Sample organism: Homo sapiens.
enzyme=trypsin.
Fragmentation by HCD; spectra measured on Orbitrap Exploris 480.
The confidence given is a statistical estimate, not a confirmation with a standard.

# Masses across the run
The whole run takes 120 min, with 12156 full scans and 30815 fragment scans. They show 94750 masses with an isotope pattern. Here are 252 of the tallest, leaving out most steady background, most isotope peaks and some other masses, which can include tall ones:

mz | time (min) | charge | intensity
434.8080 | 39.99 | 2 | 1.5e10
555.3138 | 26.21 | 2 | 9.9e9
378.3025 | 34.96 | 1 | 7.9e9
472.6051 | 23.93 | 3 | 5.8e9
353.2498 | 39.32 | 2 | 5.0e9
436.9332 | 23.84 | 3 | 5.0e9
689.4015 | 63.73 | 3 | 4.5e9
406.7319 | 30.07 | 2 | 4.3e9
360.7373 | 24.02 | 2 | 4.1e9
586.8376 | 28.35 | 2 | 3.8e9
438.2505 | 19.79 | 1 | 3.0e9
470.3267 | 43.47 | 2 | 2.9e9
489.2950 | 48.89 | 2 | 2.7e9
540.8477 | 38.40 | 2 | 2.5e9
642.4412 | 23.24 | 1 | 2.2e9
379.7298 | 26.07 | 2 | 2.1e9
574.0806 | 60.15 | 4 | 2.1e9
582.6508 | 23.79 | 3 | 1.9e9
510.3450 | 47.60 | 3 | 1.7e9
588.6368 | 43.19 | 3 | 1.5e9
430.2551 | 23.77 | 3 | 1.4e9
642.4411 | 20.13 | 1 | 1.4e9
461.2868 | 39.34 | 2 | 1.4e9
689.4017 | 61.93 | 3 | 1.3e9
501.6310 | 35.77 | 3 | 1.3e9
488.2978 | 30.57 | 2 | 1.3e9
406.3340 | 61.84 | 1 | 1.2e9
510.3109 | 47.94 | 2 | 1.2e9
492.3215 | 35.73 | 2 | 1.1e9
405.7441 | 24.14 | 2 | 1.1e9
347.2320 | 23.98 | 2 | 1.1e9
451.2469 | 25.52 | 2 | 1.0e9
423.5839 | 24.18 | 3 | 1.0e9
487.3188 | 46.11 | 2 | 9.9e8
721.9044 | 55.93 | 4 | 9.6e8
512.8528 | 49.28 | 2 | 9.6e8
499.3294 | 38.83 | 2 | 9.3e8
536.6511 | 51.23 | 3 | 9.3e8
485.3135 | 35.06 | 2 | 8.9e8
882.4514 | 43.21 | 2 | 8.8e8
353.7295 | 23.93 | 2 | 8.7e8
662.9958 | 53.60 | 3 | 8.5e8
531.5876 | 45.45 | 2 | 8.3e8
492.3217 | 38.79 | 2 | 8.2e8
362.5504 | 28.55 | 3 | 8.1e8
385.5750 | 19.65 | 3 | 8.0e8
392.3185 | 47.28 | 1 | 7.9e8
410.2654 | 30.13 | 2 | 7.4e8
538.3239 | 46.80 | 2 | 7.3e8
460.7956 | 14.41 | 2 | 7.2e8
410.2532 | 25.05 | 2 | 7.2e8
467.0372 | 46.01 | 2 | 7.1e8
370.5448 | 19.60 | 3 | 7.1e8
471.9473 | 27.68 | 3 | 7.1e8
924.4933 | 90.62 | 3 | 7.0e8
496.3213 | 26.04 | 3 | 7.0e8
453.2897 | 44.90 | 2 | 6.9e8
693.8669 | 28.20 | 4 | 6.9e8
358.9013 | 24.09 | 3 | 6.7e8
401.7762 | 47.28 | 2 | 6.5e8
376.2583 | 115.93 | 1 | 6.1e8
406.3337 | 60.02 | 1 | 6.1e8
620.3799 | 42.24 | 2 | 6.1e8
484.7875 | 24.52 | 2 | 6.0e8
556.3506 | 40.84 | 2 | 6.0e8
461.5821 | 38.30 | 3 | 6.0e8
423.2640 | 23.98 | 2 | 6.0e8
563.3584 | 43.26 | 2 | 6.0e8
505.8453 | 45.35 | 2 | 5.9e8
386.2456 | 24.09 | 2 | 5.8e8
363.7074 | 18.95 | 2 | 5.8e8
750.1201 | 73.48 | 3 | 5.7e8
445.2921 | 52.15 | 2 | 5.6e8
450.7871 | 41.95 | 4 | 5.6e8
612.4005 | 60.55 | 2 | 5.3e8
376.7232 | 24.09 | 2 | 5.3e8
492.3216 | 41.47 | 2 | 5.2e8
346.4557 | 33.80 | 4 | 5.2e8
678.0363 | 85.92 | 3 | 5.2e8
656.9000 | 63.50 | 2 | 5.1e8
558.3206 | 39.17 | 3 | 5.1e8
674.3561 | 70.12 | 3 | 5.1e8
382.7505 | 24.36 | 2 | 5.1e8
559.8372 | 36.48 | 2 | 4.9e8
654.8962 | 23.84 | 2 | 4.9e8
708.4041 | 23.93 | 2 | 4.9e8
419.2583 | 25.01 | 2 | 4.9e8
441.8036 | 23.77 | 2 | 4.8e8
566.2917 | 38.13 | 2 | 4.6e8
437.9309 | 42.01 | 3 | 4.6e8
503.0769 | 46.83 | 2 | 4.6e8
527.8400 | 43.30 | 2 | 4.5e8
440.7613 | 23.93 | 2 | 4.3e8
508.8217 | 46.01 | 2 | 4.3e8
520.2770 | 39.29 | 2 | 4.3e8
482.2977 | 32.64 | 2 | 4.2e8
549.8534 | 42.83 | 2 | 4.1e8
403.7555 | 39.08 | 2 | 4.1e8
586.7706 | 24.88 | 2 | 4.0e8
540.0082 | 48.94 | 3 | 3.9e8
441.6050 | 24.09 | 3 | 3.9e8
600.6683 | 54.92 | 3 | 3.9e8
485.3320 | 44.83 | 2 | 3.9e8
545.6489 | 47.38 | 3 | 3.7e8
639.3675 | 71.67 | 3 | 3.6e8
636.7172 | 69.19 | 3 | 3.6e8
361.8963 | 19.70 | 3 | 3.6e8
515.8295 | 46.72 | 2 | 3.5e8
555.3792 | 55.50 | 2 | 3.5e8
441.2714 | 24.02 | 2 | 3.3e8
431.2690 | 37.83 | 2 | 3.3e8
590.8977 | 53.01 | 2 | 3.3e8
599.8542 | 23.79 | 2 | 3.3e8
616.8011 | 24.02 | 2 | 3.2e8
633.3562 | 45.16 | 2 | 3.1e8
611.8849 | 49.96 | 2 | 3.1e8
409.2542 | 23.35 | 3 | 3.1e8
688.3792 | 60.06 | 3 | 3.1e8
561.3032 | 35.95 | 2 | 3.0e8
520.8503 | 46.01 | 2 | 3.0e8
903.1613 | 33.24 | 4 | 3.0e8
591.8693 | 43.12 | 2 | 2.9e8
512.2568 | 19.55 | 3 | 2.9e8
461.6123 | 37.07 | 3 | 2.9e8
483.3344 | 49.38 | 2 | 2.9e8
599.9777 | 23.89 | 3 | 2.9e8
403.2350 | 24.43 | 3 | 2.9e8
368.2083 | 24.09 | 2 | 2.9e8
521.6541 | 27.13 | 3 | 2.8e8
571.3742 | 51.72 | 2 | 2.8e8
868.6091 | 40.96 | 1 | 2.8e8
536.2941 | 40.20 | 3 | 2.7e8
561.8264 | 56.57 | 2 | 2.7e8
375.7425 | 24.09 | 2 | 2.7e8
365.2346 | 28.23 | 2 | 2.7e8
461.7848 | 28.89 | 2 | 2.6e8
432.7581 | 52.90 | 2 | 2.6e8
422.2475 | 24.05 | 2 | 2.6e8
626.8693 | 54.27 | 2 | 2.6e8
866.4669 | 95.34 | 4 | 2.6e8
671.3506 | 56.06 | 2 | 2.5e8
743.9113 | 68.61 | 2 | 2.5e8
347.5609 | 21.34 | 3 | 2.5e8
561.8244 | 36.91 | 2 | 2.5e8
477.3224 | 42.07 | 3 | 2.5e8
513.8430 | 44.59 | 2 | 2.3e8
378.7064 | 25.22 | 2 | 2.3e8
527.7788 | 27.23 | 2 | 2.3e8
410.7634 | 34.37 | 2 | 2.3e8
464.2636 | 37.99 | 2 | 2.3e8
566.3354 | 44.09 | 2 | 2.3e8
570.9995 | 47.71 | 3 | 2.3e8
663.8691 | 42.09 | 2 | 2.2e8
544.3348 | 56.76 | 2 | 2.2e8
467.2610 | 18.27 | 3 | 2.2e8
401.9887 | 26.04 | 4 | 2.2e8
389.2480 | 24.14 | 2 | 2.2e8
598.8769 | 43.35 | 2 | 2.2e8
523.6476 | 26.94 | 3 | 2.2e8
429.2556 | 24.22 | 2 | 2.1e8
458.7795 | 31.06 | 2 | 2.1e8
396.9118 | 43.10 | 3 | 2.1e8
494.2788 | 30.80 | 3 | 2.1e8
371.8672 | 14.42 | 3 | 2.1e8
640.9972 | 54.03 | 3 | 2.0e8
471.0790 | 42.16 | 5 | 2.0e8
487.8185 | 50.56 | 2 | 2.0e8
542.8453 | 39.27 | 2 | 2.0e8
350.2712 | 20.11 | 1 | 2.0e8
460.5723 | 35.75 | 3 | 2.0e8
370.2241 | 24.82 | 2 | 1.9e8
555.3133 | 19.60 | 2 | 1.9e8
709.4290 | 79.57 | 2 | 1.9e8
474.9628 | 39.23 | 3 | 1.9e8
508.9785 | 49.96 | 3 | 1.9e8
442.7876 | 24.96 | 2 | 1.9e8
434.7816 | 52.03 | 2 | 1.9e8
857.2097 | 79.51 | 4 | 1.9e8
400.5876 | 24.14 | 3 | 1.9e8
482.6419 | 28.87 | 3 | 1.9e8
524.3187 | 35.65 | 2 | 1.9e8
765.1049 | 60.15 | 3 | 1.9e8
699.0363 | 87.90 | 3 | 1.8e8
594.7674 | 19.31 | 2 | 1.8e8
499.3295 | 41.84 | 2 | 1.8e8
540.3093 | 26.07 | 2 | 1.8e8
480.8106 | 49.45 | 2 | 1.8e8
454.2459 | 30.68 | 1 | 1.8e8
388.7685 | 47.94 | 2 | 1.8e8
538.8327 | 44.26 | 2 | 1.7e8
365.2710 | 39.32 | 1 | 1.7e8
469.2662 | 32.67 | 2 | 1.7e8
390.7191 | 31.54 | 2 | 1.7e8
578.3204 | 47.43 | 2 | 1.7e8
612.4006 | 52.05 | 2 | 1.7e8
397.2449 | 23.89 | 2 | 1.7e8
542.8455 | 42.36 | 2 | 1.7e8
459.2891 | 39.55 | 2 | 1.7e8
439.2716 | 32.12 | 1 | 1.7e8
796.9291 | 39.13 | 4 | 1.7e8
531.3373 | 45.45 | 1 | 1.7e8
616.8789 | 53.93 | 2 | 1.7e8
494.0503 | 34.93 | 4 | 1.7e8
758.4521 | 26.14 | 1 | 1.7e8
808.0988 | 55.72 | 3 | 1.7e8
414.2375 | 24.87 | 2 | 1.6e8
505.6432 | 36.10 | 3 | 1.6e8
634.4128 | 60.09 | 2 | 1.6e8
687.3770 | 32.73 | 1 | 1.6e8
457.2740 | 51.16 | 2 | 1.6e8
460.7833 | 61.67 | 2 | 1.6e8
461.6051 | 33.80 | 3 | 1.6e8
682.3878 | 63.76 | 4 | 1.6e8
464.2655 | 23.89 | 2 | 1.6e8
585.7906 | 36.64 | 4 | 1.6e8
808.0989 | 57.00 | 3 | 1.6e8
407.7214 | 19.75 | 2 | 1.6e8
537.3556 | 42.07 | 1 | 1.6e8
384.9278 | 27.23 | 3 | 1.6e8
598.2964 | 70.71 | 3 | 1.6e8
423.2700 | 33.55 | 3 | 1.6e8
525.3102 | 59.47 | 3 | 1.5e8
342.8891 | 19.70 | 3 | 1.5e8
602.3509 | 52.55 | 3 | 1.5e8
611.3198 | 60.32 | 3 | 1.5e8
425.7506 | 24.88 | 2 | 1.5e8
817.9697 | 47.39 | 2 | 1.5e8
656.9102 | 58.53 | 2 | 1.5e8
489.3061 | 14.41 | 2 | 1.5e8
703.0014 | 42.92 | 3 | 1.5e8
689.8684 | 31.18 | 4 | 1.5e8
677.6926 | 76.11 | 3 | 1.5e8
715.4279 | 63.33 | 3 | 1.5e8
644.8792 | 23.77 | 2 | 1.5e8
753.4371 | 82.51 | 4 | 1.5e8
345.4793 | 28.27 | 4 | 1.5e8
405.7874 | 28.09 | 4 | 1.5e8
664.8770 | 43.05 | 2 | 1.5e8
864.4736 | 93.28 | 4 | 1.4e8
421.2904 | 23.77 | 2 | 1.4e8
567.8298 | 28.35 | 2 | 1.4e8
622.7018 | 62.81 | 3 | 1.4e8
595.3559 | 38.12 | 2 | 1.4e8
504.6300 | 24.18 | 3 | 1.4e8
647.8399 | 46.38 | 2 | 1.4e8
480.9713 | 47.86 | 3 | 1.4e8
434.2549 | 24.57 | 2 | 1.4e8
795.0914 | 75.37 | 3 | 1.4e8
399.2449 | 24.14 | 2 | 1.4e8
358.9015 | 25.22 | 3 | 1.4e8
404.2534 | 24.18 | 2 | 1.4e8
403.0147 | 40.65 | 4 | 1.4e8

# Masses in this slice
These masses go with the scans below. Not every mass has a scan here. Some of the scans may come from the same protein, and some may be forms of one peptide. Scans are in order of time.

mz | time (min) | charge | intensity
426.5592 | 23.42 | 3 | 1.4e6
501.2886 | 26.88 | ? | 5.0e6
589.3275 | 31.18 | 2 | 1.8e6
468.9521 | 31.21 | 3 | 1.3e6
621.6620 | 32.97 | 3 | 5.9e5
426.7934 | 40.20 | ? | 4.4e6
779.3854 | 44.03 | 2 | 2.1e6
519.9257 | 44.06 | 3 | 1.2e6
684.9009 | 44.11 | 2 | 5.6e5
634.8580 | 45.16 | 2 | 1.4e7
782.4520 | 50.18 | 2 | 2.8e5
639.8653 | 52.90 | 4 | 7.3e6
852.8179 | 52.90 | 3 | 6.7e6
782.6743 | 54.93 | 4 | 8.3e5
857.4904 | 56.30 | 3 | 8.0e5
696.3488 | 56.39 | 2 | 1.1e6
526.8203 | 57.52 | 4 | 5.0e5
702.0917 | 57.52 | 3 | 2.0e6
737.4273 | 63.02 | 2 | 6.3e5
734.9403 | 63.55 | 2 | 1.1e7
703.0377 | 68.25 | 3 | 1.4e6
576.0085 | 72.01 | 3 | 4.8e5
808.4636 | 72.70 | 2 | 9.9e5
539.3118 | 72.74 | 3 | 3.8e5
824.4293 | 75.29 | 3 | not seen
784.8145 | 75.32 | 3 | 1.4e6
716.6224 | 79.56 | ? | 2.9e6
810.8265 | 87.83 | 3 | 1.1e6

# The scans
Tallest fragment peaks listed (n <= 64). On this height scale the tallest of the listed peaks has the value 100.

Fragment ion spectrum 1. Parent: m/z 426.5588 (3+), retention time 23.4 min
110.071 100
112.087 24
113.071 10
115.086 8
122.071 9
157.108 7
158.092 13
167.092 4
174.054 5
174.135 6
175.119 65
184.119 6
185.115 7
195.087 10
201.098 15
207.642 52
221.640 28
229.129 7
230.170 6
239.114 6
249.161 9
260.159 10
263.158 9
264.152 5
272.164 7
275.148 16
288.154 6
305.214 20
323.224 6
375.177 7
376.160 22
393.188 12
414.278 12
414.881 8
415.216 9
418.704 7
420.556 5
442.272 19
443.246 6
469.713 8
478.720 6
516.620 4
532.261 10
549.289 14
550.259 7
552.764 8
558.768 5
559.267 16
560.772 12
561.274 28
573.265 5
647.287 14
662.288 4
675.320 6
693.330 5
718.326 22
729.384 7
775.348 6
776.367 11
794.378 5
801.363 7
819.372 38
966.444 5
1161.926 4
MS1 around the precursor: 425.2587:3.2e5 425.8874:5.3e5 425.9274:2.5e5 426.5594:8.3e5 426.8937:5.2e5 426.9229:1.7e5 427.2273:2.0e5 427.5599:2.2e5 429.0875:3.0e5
Putative peptide: [TMTpro]-HTADRW[Dioxidation]R [0.90]
Source protein: Heat shock protein beta-1 (HSPB1, P04792)
Matched peaks: 110.071 -> imm. H | 112.087 -> imm. R-NH3 | 157.108 -> y1-H2O | 158.092 -> y1-NH3 | 175.119 -> y1 | 221.640 -> b1++ | 263.158 -> b2-H2O++ | 272.164 -> b2++ | 275.148 -> y3++ | 305.214 -> intact tag | 375.177 -> y2-H2O | 376.160 -> y2-NH3 | 393.188 -> y2 | 414.278 -> a1 | 418.704 -> y6++ | 420.556 -> precursor-H2O+++ | 442.272 -> b1 | 443.246 -> b5++ | 532.261 -> y3-NH3 | 549.289 -> y3 | 647.287 -> y4-NH3 | 718.326 -> y5-NH3 | 729.384 -> b4 | 819.372 -> y6-NH3

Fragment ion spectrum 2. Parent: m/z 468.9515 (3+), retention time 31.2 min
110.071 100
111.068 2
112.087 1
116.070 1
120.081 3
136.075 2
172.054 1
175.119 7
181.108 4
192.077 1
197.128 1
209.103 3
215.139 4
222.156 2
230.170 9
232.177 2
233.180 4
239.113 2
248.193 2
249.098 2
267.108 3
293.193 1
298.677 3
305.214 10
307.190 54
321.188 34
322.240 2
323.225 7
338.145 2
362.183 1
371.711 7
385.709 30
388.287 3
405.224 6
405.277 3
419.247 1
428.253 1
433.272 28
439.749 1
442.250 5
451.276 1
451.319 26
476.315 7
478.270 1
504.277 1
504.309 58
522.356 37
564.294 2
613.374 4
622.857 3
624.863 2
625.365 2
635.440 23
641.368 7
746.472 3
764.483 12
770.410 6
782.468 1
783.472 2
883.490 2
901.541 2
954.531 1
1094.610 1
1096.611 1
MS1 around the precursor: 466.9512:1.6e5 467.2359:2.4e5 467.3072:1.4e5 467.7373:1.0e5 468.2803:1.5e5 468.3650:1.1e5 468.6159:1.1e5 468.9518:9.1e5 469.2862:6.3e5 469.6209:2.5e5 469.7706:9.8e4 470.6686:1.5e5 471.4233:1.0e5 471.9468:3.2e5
Putative peptide: [TMTpro]-QAHELAK[TMTpro] [0.99]
Source protein: GTPase NRas (NRAS, P01111)
Matched peaks: 110.071 -> imm. H | 181.108 -> internal AH-CO | 209.103 -> internal AH | 239.113 -> internal HE-CO | 249.098 -> internal HE-H2O | 267.108 -> internal HE | 305.214 -> intact tag | 321.188 -> b3++ | 338.145 -> internal AHE | 385.709 -> b4++ | 405.277 -> a1 | 433.272 -> b1 | 442.250 -> b5++ | 451.276 -> y5++ | 451.319 -> y1 | 476.315 -> a2 | 504.309 -> b2 | 522.356 -> y2 | 613.374 -> a3 | 635.440 -> y3 | 641.368 -> b3 | 746.472 -> y4-H2O | 764.483 -> y4 | 770.410 -> b4 | 883.490 -> b5 | 901.541 -> y5 | 954.531 -> b6

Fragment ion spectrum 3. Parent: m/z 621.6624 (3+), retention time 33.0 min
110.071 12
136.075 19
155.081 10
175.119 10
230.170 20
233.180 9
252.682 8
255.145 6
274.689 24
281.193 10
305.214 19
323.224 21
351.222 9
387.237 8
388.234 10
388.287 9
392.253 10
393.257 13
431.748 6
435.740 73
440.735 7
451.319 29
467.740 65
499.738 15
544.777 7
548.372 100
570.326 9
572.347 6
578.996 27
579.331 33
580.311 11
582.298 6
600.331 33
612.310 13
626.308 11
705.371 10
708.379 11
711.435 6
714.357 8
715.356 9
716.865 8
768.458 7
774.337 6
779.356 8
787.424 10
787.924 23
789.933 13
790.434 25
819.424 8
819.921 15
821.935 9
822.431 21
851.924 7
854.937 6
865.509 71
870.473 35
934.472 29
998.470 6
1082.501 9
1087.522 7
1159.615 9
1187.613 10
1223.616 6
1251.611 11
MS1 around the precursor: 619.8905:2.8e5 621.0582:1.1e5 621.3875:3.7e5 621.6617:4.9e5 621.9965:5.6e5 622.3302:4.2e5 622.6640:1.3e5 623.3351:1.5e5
Putative peptide: [TMTpro]-RQM[Oxidation]M[Oxidation]DPGYPK[TMTpro] [0.98]
Source protein: Macrophage metalloelastase (MMP12, P39900)
Matched peaks: 136.075 -> imm. Y | 274.689 -> y2++ | 305.214 -> intact tag | 451.319 -> y1 | 499.738 -> b5++ | 548.372 -> y2 | 572.347 -> b2-NH3 | 600.331 -> precursor-CH4SO+++ | 711.435 -> y3 | 768.458 -> y4 | 865.509 -> y5 | 934.472 -> b5-CH4SO | 998.470 -> b5 | 1251.611 -> b8-CH4SO

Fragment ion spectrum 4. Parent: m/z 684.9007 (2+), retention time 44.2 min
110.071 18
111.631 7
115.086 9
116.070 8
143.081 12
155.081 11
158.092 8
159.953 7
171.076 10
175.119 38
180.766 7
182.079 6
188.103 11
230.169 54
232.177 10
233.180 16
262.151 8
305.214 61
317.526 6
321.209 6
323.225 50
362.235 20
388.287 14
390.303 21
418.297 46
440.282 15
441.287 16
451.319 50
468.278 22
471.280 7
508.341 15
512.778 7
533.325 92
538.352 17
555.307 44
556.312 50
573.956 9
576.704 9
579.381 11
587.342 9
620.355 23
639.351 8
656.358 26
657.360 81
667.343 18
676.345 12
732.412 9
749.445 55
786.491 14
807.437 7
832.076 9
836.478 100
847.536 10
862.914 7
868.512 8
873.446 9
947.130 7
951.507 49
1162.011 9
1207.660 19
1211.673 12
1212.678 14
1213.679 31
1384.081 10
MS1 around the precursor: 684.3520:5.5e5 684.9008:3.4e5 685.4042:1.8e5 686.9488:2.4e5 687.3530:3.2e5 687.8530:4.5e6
Putative peptide: [TMTpro]-LDSNPSK[TMTpro] [0.85] / [TMTpro]-LDSPNSK[TMTpro] [0.05]
Source protein: PR domain zinc finger protein 1 (PRDM1, O75626)
Matched peaks (first sequence): 305.214 -> intact tag | 390.303 -> a1 | 418.297 -> b1 | 451.319 -> y1 | 533.325 -> b2 | 538.352 -> y2 | 620.355 -> b3 | 732.412 -> y4-NH3 | 749.445 -> y4 | 836.478 -> y5 | 951.507 -> y6

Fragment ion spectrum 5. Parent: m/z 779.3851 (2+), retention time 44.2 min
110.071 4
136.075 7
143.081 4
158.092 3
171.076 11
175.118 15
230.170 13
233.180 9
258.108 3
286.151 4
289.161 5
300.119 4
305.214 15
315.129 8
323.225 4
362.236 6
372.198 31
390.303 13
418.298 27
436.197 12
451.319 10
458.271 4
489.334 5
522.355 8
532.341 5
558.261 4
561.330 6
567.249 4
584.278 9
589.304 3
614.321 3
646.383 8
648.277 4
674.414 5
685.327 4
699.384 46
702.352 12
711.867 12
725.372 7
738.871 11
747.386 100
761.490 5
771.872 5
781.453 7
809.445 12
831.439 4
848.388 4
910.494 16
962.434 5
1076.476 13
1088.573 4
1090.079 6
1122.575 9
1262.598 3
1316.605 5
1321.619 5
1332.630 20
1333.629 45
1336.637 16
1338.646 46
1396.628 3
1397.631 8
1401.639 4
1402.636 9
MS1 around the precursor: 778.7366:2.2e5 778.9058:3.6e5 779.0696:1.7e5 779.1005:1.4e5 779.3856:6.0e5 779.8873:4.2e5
Putative peptide: [TMTpro]-INNYTPDM[Oxidation]NR [0.99]
Source protein: Macrophage metalloelastase (MMP12, P39900)
Matched peaks: 136.075 -> imm. Y | 158.092 -> y1-NH3 | 175.118 -> y1 | 289.161 -> y2 | 305.214 -> intact tag | 372.198 -> y3-CH4SO | 390.303 -> a1 | 418.298 -> b1 | 436.197 -> y3 | 532.341 -> b2 | 584.278 -> y5-CH4SO | 646.383 -> b3 | 648.277 -> y5 | 685.327 -> y6-CH4SO | 747.386 -> precursor-CH4SO++ | 781.453 -> a4 | 809.445 -> b4 | 848.388 -> y7-CH4SO | 910.494 -> b5 | 962.434 -> y8-CH4SO | 1076.476 -> y9-CH4SO | 1122.575 -> b7

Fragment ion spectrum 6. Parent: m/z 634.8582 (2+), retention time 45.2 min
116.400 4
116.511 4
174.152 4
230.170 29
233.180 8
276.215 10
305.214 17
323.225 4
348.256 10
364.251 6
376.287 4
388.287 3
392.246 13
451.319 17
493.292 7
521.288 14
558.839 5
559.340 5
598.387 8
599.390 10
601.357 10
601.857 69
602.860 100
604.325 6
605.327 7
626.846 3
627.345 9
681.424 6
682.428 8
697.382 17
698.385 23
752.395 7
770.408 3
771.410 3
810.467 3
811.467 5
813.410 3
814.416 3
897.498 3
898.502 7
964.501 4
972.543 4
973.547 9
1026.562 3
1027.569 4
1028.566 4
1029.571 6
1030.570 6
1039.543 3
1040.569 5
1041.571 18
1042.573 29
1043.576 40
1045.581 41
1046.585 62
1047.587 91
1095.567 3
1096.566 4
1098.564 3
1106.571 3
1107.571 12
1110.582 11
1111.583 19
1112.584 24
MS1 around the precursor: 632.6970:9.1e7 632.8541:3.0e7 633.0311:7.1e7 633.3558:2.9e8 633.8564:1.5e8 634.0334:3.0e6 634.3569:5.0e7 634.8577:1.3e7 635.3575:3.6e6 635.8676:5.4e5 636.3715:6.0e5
Putative peptide: unassigned

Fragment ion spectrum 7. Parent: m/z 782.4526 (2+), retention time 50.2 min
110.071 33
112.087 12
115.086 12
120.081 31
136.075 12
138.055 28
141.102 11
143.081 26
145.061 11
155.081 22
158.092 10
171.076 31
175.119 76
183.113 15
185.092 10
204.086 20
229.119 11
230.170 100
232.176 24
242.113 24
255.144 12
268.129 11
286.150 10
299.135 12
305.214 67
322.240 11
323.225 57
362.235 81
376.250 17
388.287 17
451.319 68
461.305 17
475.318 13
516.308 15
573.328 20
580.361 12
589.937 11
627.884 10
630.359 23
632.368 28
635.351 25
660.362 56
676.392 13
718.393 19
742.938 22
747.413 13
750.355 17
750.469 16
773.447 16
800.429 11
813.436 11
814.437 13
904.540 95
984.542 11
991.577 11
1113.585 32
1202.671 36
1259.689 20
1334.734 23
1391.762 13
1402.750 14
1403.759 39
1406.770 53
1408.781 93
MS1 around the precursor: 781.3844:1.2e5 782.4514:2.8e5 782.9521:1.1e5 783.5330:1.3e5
Putative peptide: [TMTpro]-GPGGSPGGLQ[Deamidated]K[TMTpro] [0.99]
Source protein: Protein phosphatase 1 regulatory subunit 14A (PPP1R14A, Q96A00)
Matched peaks: 242.113 -> internal GSP | 299.135 -> internal PGGS | 305.214 -> intact tag | 362.235 -> b1 | 451.319 -> y1 | 516.308 -> b3 | 573.328 -> b4 | 580.361 -> y2 | 632.368 -> a5 | 660.362 -> b5 | 750.469 -> y4 | 773.447 -> precursor-H2O++ | 814.437 -> b7 | 904.540 -> y6 | 984.542 -> b9 | 991.577 -> y7 | 1113.585 -> b10 | 1202.671 -> y10

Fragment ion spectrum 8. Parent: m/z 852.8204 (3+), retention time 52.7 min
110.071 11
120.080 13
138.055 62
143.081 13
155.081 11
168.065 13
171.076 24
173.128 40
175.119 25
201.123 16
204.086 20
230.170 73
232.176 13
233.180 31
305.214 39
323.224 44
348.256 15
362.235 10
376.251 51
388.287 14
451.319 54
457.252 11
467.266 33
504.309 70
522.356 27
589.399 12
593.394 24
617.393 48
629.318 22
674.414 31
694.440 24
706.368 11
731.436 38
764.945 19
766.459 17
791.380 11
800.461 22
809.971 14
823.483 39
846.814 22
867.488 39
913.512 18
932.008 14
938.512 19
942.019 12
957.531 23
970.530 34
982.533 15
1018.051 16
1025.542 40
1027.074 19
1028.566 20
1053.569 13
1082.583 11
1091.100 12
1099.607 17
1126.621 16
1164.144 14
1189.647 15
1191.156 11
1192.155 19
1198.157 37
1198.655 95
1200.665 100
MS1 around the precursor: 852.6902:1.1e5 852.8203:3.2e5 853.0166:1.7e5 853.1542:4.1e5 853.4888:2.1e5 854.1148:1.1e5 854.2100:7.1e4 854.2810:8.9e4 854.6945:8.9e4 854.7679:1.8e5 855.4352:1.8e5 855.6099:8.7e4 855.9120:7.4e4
Putative peptide: [TMTpro]-AQLGGPEAAK[TMTpro]SDETAAK[TMTpro] [0.99]
Source protein: Heat shock protein beta-1 (HSPB1, P04792)
Matched peaks: 143.081 -> internal AA | 155.081 -> internal GP | 305.214 -> intact tag | 348.256 -> a1 | 376.251 -> b1 | 451.319 -> y1 | 504.309 -> b2 | 522.356 -> y2 | 589.399 -> a3 | 593.394 -> y3 | 617.393 -> b3 | 674.414 -> b4 | 694.440 -> y4 | 731.436 -> b5 | 764.945 -> y9++ | 766.459 -> b10++ | 800.461 -> y10++ | 809.971 -> b11++ | 823.483 -> y5 | 846.814 -> precursor-H2O+++ | 867.488 -> b12++ | 913.512 -> y12++ | 932.008 -> b13++ | 938.512 -> y6 | 942.019 -> y13++ | 957.531 -> b7 | 970.530 -> y14++ | 982.533 -> b14++ | 1018.051 -> b15++ | 1025.542 -> y7 | 1027.074 -> y15++ | 1028.566 -> b8 | 1053.569 -> b16++ | 1082.583 -> b9-NH3 | 1091.100 -> y16++ | 1099.607 -> b9

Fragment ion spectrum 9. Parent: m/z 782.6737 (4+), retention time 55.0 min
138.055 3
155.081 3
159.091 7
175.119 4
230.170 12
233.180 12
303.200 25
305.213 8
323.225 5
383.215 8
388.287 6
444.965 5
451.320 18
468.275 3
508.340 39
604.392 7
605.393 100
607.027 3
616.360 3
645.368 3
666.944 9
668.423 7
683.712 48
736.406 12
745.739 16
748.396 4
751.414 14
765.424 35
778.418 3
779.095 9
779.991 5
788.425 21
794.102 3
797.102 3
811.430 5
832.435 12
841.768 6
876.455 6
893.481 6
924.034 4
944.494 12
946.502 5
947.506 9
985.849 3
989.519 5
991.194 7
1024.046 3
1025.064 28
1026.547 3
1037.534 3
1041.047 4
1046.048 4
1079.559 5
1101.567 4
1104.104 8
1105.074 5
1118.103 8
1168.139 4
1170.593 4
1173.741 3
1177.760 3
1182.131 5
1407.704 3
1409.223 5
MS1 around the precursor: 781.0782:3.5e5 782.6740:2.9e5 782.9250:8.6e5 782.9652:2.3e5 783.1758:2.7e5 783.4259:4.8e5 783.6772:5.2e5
Putative peptide: [TMTpro]-YK[TMTpro]K[TMTpro]PEC[Carbamidomethyl]QSDWQC[Carbamidomethyl]PGK[TMTpro] [0.99]
Source protein: Antileukoproteinase (SLPI, P03973)
Matched peaks: 155.081 -> internal PG | 159.091 -> imm. W | 303.200 -> y3++ | 305.213 -> intact tag | 383.215 -> y4++ | 444.965 -> b3+++ | 451.320 -> y1 | 468.275 -> b1 | 508.340 -> y2 | 605.393 -> y3 | 616.360 -> b7+++ | 645.368 -> b8+++ | 666.944 -> b3++ | 683.712 -> b9+++ | 745.739 -> b10+++ | 748.396 -> y4-NH3 | 765.424 -> y4 | 778.418 -> precursor-NH3++++ | 779.991 -> b5++ | 788.425 -> b11+++ | 841.768 -> b12+++ | 876.455 -> y5-NH3 | 893.481 -> y5 | 924.034 -> b7++ | 1025.064 -> b9++ | 1079.559 -> y6 | 1118.103 -> b10++ | 1182.131 -> b11++

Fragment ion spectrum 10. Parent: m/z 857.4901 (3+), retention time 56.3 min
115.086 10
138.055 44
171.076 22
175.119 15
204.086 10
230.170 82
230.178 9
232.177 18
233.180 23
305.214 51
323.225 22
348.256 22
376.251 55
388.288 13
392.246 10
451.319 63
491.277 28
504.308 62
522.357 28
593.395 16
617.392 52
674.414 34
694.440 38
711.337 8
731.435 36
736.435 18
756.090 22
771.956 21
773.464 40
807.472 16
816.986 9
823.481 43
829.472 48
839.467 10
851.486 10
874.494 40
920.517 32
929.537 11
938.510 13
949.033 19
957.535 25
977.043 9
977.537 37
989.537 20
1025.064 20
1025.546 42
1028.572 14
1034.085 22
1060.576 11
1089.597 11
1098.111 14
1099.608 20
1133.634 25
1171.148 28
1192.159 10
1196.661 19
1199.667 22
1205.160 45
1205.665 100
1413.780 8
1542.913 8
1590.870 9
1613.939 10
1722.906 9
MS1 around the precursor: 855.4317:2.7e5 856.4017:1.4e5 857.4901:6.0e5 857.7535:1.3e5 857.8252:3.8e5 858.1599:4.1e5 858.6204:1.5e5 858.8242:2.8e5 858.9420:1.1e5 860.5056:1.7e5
Putative peptide: not identified

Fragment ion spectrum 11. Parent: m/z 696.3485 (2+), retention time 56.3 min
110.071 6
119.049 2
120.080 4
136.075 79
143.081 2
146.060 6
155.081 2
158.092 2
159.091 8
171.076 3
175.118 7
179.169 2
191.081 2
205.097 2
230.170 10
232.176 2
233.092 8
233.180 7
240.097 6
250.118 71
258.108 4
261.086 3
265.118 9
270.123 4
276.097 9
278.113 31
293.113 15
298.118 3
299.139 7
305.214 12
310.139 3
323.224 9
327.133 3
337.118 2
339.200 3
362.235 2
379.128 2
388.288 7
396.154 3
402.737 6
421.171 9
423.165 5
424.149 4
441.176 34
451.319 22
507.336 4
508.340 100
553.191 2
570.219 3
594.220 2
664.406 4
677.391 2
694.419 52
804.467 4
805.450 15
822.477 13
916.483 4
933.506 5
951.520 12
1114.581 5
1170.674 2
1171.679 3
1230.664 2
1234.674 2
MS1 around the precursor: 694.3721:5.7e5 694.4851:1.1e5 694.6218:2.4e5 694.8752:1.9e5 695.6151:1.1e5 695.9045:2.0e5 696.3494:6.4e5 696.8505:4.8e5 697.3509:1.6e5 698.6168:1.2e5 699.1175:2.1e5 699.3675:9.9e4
Putative peptide: NYYEQWGK[TMTpro] [0.99]
Source protein: Heterogeneous nuclear ribonucleoproteins A2/B1 (HNRNPA2B1, P22626)
Matched peaks: 136.075 -> imm. Y | 159.091 -> imm. W | 240.097 -> internal EQ-H2O | 250.118 -> a2 | 258.108 -> internal EQ | 261.086 -> b2-NH3 | 265.118 -> internal YE-CO | 278.113 -> b2 | 293.113 -> internal YE | 299.139 -> internal YY-CO | 305.214 -> intact tag | 327.133 -> internal YY | 421.171 -> internal YEQ | 423.165 -> b3-H2O | 424.149 -> b3-NH3 | 441.176 -> b3 | 451.319 -> y1 | 508.340 -> y2 | 553.191 -> b4-NH3 | 570.219 -> b4 | 677.391 -> y3-NH3 | 694.419 -> y3 | 804.467 -> y4-H2O | 805.450 -> y4-NH3 | 822.477 -> y4 | 933.506 -> y5-H2O | 951.520 -> y5 | 1114.581 -> y6

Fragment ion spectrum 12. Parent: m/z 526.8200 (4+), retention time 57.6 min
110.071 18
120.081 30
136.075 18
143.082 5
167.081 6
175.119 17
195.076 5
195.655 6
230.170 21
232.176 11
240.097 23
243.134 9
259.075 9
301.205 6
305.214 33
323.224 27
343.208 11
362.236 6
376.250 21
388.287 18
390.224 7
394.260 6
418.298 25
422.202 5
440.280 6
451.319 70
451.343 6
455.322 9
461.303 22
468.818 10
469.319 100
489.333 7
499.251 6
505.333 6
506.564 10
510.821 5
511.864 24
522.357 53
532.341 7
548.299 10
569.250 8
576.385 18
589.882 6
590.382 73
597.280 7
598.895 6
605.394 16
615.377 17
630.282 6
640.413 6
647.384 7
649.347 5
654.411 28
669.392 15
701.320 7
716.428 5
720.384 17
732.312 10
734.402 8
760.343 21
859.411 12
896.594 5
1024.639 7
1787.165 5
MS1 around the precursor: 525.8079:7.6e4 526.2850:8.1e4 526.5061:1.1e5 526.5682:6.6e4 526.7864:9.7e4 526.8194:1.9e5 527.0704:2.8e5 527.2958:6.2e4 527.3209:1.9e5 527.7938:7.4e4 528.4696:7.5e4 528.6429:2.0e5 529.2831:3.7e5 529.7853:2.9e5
Putative peptide: [TMTpro]-ISK[TMTpro]LEQQM[Oxidation]AK[TMTpro] [0.99]
Source protein: Coronin-1C (CORO1C, Q9ULV4)
Matched peaks: 305.214 -> intact tag | 418.298 -> b1 | 451.319 -> y1 | 469.319 -> b3++ | 499.251 -> internal LEQQ | 505.333 -> b2 | 510.821 -> precursor-CH4SO++++ | 522.357 -> y2 | 590.382 -> b5++ | 605.394 -> y3-CH4SO | 654.411 -> b6++ | 669.392 -> y3

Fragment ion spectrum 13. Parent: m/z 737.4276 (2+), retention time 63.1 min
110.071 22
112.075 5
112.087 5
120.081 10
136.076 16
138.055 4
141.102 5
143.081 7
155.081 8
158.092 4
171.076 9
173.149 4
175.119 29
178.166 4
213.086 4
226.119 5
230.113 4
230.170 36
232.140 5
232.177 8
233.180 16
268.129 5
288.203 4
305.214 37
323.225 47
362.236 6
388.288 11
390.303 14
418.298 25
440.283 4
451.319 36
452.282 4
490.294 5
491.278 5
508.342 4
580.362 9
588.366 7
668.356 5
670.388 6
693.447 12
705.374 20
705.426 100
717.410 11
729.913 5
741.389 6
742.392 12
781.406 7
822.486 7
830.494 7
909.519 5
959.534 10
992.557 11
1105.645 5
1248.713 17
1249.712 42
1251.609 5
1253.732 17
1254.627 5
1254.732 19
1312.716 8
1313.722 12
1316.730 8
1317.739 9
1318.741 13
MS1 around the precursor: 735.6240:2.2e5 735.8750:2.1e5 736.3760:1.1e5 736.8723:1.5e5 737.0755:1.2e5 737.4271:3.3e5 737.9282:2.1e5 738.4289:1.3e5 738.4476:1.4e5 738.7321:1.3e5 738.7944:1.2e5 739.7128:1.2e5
Putative peptide: [TMTpro]-LM[Oxidation]SELEK[TMTpro] [0.90]
Source protein: Spectrin alpha chain, erythrocytic 1 (SPTA1, P02549)
Matched peaks: 305.214 -> intact tag | 390.303 -> a1 | 418.298 -> b1 | 451.319 -> y1 | 580.362 -> y2 | 588.366 -> b3-CH4SO | 693.447 -> y3 | 705.426 -> precursor-CH4SO++ | 717.410 -> b4-CH4SO | 781.406 -> b4 | 822.486 -> y4 | 830.494 -> b5-CH4SO | 909.519 -> y5 | 959.534 -> b6-CH4SO | 992.557 -> y6-CH4SO

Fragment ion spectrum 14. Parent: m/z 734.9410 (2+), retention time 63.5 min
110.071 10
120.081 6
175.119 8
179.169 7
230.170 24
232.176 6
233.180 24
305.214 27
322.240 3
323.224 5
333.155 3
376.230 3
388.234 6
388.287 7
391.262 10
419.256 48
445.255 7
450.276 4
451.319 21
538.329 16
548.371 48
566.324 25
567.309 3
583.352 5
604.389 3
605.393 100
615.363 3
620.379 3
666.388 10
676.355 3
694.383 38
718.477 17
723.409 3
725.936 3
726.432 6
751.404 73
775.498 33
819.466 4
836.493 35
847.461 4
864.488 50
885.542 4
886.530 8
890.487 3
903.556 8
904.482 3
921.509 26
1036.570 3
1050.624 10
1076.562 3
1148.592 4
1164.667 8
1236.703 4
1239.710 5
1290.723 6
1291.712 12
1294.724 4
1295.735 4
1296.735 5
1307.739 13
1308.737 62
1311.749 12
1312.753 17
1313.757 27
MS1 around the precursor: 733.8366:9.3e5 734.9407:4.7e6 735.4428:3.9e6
Putative peptide: [TMTpro]-NFQGIGPK[TMTpro] [0.99]
Source protein: Macrophage metalloelastase (MMP12, P39900)
Matched peaks: 120.081 -> imm. F | 305.214 -> intact tag | 333.155 -> internal FQG | 391.262 -> a1 | 419.256 -> b1 | 451.319 -> y1 | 538.329 -> a2 | 548.371 -> y2 | 566.324 -> b2 | 605.393 -> y3 | 666.388 -> a3 | 694.383 -> b3 | 718.477 -> y4 | 723.409 -> a4 | 725.936 -> precursor-H2O++ | 726.432 -> precursor-NH3++ | 751.404 -> b4 | 775.498 -> y5 | 836.493 -> a5 | 847.461 -> b5-NH3 | 864.488 -> b5 | 886.530 -> y6-NH3 | 903.556 -> y6 | 904.482 -> b6-NH3 | 921.509 -> b6 | 1050.624 -> y7

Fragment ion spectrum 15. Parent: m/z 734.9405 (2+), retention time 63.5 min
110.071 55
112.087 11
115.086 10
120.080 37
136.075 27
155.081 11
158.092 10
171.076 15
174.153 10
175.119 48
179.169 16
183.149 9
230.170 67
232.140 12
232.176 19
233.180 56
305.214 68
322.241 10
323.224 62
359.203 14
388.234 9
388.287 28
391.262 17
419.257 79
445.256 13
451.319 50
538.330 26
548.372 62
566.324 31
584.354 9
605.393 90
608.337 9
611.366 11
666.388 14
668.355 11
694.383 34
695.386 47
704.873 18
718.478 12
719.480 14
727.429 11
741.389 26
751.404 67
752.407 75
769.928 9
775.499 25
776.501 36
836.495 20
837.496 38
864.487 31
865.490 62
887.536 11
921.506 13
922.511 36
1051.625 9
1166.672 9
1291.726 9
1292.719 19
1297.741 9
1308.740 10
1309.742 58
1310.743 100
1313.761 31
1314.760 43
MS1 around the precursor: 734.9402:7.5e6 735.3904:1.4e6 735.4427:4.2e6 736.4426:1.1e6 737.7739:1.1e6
Same precursor as scan 14 and at about the same time. Shared peaks include scan 14's b4, b5, b6, y1, y2, y3, y4 and y5.
Putative peptide: [TMTpro]-NFQGIGPK[TMTpro] [0.99]
Source protein: Macrophage metalloelastase (MMP12, P39900)
Matched peaks: 120.080 -> imm. F | 305.214 -> intact tag | 391.262 -> a1 | 419.257 -> b1 | 451.319 -> y1 | 538.330 -> a2 | 548.372 -> y2 | 566.324 -> b2 | 605.393 -> y3 | 666.388 -> a3 | 694.383 -> b3 | 718.478 -> y4 | 751.404 -> b4 | 775.499 -> y5 | 836.495 -> a5 | 864.487 -> b5 | 921.506 -> b6

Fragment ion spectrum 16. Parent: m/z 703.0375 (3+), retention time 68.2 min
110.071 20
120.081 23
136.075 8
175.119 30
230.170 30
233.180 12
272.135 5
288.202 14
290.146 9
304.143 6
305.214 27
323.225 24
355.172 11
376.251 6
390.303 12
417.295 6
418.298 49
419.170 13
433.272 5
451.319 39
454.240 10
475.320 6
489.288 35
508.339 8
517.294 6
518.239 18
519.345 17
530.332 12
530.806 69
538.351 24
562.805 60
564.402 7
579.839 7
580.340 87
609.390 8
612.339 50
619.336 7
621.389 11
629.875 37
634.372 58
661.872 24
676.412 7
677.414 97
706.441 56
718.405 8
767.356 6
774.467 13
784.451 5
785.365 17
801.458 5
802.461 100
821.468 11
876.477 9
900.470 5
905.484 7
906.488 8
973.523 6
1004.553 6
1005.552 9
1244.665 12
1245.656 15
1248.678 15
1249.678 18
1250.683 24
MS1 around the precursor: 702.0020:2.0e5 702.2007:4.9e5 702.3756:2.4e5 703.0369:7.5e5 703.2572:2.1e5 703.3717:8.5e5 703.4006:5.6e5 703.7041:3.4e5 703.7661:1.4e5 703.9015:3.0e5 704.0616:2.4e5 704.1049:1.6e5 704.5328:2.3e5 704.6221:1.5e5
Putative peptide: [TMTpro]-LTDC[Trioxidation]VVM[Oxidation]RDPASK[TMTpro] [0.90]
Source protein: Heterogeneous nuclear ribonucleoproteins A2/B1 (HNRNPA2B1, P22626)
Matched peaks: 305.214 -> intact tag | 390.303 -> a1 | 418.298 -> b1 | 419.170 -> internal M[Oxidation]RD | 451.319 -> y1 | 489.288 -> y6++ | 518.239 -> internal VM[Oxidation]RD | 519.345 -> b2 | 530.806 -> y7-CH4SO++ | 538.351 -> y2 | 562.805 -> y7++ | 580.340 -> y8-CH4SO++ | 609.390 -> y3 | 612.339 -> y8++ | 629.875 -> y9-CH4SO++ | 634.372 -> b3 | 661.872 -> y9++ | 706.441 -> y4 | 767.356 -> b4-H2O | 785.365 -> b4 | 821.468 -> y5

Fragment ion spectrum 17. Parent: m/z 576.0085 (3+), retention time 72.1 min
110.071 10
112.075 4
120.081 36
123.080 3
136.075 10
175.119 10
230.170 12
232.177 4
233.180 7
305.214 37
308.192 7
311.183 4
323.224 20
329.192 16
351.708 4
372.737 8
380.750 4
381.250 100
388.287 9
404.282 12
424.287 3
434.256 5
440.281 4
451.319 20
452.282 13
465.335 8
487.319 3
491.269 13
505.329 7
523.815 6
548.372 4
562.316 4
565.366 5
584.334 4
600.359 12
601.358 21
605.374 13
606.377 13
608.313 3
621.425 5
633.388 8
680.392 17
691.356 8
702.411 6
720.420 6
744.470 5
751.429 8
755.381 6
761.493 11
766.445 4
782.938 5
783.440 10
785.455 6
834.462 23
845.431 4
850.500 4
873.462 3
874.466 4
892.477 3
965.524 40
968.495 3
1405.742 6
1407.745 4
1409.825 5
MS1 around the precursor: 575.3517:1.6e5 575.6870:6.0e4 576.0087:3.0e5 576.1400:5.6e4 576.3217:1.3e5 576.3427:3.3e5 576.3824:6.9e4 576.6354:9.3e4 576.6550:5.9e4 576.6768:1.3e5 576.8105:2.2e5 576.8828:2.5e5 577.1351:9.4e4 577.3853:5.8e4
Putative peptide: [TMTpro]-FLDAVDPGRK[TMTpro] [0.99]
Source protein: Spectrin alpha chain, erythrocytic 1 (SPTA1, P02549)
Matched peaks: 120.081 -> imm. F | 305.214 -> intact tag | 311.183 -> internal PGR | 372.737 -> y4-NH3++ | 381.250 -> y4++ | 424.287 -> a1 | 451.319 -> y1 | 452.282 -> b1 | 523.815 -> y7++ | 565.366 -> b2 | 680.392 -> b3 | 744.470 -> y4-NH3 | 751.429 -> b4 | 761.493 -> y4 | 850.500 -> b5 | 965.524 -> b6

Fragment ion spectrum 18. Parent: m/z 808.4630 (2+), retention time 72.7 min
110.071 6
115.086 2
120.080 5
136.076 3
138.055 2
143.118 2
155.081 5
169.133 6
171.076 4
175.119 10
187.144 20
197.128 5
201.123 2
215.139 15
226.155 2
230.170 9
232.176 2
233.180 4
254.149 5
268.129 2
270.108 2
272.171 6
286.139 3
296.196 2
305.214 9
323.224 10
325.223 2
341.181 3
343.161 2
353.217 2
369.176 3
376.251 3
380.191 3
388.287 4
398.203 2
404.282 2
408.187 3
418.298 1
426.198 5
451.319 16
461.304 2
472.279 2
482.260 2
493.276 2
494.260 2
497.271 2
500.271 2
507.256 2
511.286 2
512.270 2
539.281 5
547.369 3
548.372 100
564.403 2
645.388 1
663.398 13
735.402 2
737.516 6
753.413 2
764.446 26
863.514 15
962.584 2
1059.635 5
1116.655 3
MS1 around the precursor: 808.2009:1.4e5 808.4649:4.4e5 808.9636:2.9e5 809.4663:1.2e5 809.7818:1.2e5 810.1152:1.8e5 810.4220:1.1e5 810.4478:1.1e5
Putative peptide: TLLGDGPVVTDPK[TMTpro] [0.99]
Source protein: Rho GDP-dissociation inhibitor 2 (ARHGDIB, P52566)
Matched peaks: 155.081 -> internal GP | 187.144 -> a2 | 197.128 -> b2-H2O | 201.123 -> internal VT | 215.139 -> b2 | 254.149 -> internal GPV | 270.108 -> internal DGP | 286.139 -> internal LGD | 296.196 -> internal PVV | 305.214 -> intact tag | 343.161 -> internal LGDG | 353.217 -> internal GPVV | 369.176 -> internal DGPV | 451.319 -> y1 | 472.279 -> a5 | 482.260 -> b5-H2O | 500.271 -> b5 | 512.270 -> internal PVVTD | 539.281 -> b6-H2O | 548.372 -> y2 | 645.388 -> y3-H2O | 663.398 -> y3 | 735.402 -> b8-H2O | 753.413 -> b8 | 764.446 -> y4 | 863.514 -> y5 | 962.584 -> y6 | 1059.635 -> y7 | 1116.655 -> y8

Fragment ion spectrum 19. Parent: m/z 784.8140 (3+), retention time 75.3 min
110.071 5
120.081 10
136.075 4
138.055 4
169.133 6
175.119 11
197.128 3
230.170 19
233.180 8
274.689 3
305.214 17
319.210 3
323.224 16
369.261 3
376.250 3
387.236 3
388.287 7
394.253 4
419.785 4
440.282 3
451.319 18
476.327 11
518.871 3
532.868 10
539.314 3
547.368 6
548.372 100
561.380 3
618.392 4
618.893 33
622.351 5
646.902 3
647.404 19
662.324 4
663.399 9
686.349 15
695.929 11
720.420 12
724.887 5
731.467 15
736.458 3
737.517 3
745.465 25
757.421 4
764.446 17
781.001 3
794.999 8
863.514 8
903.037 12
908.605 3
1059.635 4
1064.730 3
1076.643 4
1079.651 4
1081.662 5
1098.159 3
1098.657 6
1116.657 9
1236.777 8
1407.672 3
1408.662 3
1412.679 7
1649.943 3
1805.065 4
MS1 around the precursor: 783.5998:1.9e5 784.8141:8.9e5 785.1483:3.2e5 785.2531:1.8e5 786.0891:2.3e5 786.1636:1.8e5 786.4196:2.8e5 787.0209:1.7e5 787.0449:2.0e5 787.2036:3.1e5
Compared with scan 18, the neutral mass is about 736.51 Da heavier. Shared peaks include that scan's y1, y2, y3, y4, y5, y7 and y8. Moved by the same mass: scan 18's b5 to 1236.777 (b6 here).
Putative peptide: [TMTpro]-K[TMTpro]TLLGDGPVVTDPK[TMTpro] [0.99]
Source protein: Rho GDP-dissociation inhibitor 2 (ARHGDIB, P52566)
Matched peaks: 169.133 -> internal PV-CO | 197.128 -> internal PV | 274.689 -> y2++ | 305.214 -> intact tag | 369.261 -> b1++ | 419.785 -> b2++ | 451.319 -> y1 | 476.327 -> b3++ | 532.868 -> b4++ | 539.314 -> y13+++ | 548.372 -> y2 | 561.380 -> b5++ | 618.893 -> b6++ | 647.404 -> b7++ | 663.399 -> y3 | 695.929 -> b8++ | 736.458 -> b9-H2O++ | 737.517 -> b1 | 745.465 -> b9++ | 764.446 -> y4 | 794.999 -> b10++ | 863.514 -> y5 | 903.037 -> b12++ | 1059.635 -> y7 | 1064.730 -> b4 | 1116.657 -> y8 | 1236.777 -> b6 | 1805.065 -> b12

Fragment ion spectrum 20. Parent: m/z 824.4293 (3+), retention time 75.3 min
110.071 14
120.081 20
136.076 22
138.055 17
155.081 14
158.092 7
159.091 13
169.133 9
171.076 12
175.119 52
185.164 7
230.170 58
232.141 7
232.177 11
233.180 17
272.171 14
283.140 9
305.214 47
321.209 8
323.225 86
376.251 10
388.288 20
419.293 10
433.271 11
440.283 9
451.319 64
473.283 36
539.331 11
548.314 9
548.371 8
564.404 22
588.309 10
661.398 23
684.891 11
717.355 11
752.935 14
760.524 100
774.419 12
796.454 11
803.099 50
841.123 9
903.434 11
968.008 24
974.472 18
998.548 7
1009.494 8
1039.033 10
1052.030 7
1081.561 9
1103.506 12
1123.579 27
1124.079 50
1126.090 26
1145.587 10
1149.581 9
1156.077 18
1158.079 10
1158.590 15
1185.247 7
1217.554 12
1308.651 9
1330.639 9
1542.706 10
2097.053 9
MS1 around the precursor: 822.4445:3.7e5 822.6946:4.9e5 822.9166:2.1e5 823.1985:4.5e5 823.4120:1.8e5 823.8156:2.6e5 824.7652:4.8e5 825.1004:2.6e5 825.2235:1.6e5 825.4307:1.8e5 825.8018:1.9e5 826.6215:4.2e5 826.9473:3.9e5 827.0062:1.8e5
Putative peptide: [TMTpro]-QK[TMTpro]M[Oxidation]ELNEAWEDLQGR [0.99]
Source protein: Spectrin alpha chain, erythrocytic 1 (SPTA1, P02549)
Matched peaks: 158.092 -> y1-NH3 | 159.091 -> imm. W | 175.119 -> y1 | 232.141 -> y2 | 305.214 -> intact tag | 433.271 -> b1 | 473.283 -> y4 | 588.309 -> y5 | 684.891 -> b6++ | 717.355 -> y6 | 803.099 -> precursor-CH4SO+++ | 903.434 -> y7 | 974.472 -> y8 | 1103.506 -> y9 | 1217.554 -> y10 | 1330.639 -> y11

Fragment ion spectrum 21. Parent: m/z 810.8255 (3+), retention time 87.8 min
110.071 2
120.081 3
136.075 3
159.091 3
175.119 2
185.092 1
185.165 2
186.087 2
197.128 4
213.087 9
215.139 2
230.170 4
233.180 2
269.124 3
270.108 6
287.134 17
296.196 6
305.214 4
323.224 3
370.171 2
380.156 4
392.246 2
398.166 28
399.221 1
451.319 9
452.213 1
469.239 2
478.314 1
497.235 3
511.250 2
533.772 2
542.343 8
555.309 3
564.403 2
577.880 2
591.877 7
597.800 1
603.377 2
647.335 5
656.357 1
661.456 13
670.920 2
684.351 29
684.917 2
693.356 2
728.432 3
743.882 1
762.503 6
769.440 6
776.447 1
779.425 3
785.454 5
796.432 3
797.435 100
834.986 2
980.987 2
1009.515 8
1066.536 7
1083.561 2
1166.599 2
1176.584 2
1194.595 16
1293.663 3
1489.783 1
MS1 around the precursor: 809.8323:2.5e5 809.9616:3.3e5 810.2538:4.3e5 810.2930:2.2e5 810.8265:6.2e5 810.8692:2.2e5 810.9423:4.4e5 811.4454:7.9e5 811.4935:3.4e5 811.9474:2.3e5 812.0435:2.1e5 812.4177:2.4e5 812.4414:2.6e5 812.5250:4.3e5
Putative peptide: [TMTpro]-K[TMTpro]AFQVWSNVTPLK[TMTpro] [0.99]
Source protein: Macrophage metalloelastase (MMP12, P39900)
Matched peaks: 120.081 -> imm. F | 159.091 -> imm. W | 305.214 -> intact tag | 451.319 -> y1 | 478.314 -> b3++ | 542.343 -> b4++ | 564.403 -> y2 | 591.877 -> b5++ | 661.456 -> y3 | 684.917 -> b6++ | 728.432 -> b7++ | 762.503 -> y4 | 776.447 -> b8-H2O++ | 785.454 -> b8++ | 834.986 -> b9++

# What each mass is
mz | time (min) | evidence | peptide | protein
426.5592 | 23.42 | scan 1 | [TMTpro]-HTADRW[Dioxidation]R | HSPB1
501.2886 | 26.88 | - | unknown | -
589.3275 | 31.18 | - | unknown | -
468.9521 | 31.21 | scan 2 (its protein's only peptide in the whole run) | [TMTpro]-QAHELAK[TMTpro] | NRAS (rests on one peptide)
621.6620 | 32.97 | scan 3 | [TMTpro]-RQM[Oxidation]M[Oxidation]DPGYPK[TMTpro] | MMP12
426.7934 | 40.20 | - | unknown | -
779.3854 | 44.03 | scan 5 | [TMTpro]-INNYTPDM[Oxidation]NR | MMP12
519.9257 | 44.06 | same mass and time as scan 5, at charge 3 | [TMTpro]-INNYTPDM[Oxidation]NR | MMP12
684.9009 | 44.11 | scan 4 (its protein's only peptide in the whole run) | [TMTpro]-LDSNPSK[TMTpro] | PRDM1 (rests on one peptide)
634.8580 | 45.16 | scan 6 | unknown | -
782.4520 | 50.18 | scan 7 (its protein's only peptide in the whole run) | [TMTpro]-GPGGSPGGLQ[Deamidated]K[TMTpro] | PPP1R14A (rests on one peptide)
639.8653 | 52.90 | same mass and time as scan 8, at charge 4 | [TMTpro]-AQLGGPEAAK[TMTpro]SDETAAK[TMTpro] | HSPB1
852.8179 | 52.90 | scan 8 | [TMTpro]-AQLGGPEAAK[TMTpro]SDETAAK[TMTpro] | HSPB1
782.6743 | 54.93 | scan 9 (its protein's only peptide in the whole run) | [TMTpro]-YK[TMTpro]K[TMTpro]PEC[Carbamidomethyl]QSDWQC[Carbamidomethyl]PGK[TMTpro] | SLPI (rests on one peptide)
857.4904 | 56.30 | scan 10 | unknown | -
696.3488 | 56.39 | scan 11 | NYYEQWGK[TMTpro] | HNRNPA2B1
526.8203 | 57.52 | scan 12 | [TMTpro]-ISK[TMTpro]LEQQM[Oxidation]AK[TMTpro] | CORO1C
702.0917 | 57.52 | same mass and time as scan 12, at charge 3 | [TMTpro]-ISK[TMTpro]LEQQM[Oxidation]AK[TMTpro] | CORO1C
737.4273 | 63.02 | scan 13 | [TMTpro]-LM[Oxidation]SELEK[TMTpro] | SPTA1
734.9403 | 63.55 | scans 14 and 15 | [TMTpro]-NFQGIGPK[TMTpro] | MMP12
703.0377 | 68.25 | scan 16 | [TMTpro]-LTDC[Trioxidation]VVM[Oxidation]RDPASK[TMTpro] | HNRNPA2B1
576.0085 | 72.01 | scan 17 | [TMTpro]-FLDAVDPGRK[TMTpro] | SPTA1
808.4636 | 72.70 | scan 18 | TLLGDGPVVTDPK[TMTpro] | ARHGDIB
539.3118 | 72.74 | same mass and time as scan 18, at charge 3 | TLLGDGPVVTDPK[TMTpro] | ARHGDIB
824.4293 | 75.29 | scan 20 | [TMTpro]-QK[TMTpro]M[Oxidation]ELNEAWEDLQGR | SPTA1
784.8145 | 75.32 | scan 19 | [TMTpro]-K[TMTpro]TLLGDGPVVTDPK[TMTpro] | ARHGDIB
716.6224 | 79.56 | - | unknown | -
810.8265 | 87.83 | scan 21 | [TMTpro]-K[TMTpro]AFQVWSNVTPLK[TMTpro] | MMP12

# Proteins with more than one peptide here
- Scans 1 and 8: 2 peptides of Heat shock protein beta-1 (HSPB1, P04792). These scans cover residues 90-96 and 189-205 of its 205 residues.
- Scans 3, 5, 14, 15 and 21: 4 peptides of Macrophage metalloelastase (MMP12, P39900). These scans cover residues 118-127, 136-148, 407-416 and 421-428 of its 470 residues.
- Scans 11 and 16: 2 peptides of Heterogeneous nuclear ribonucleoproteins A2/B1 (HNRNPA2B1, P22626). These scans cover residues 39-59 of its 353 residues.
- Scans 13, 17 and 20: 3 peptides of Spectrin alpha chain, erythrocytic 1 (SPTA1, P02549). These scans cover residues 107-113, 1263-1277 and 2322-2331 of its 2419 residues.
- Scans 18 and 19: 2 peptides of Rho GDP-dissociation inhibitor 2 (ARHGDIB, P52566). These scans cover residues 50-63 of its 201 residues.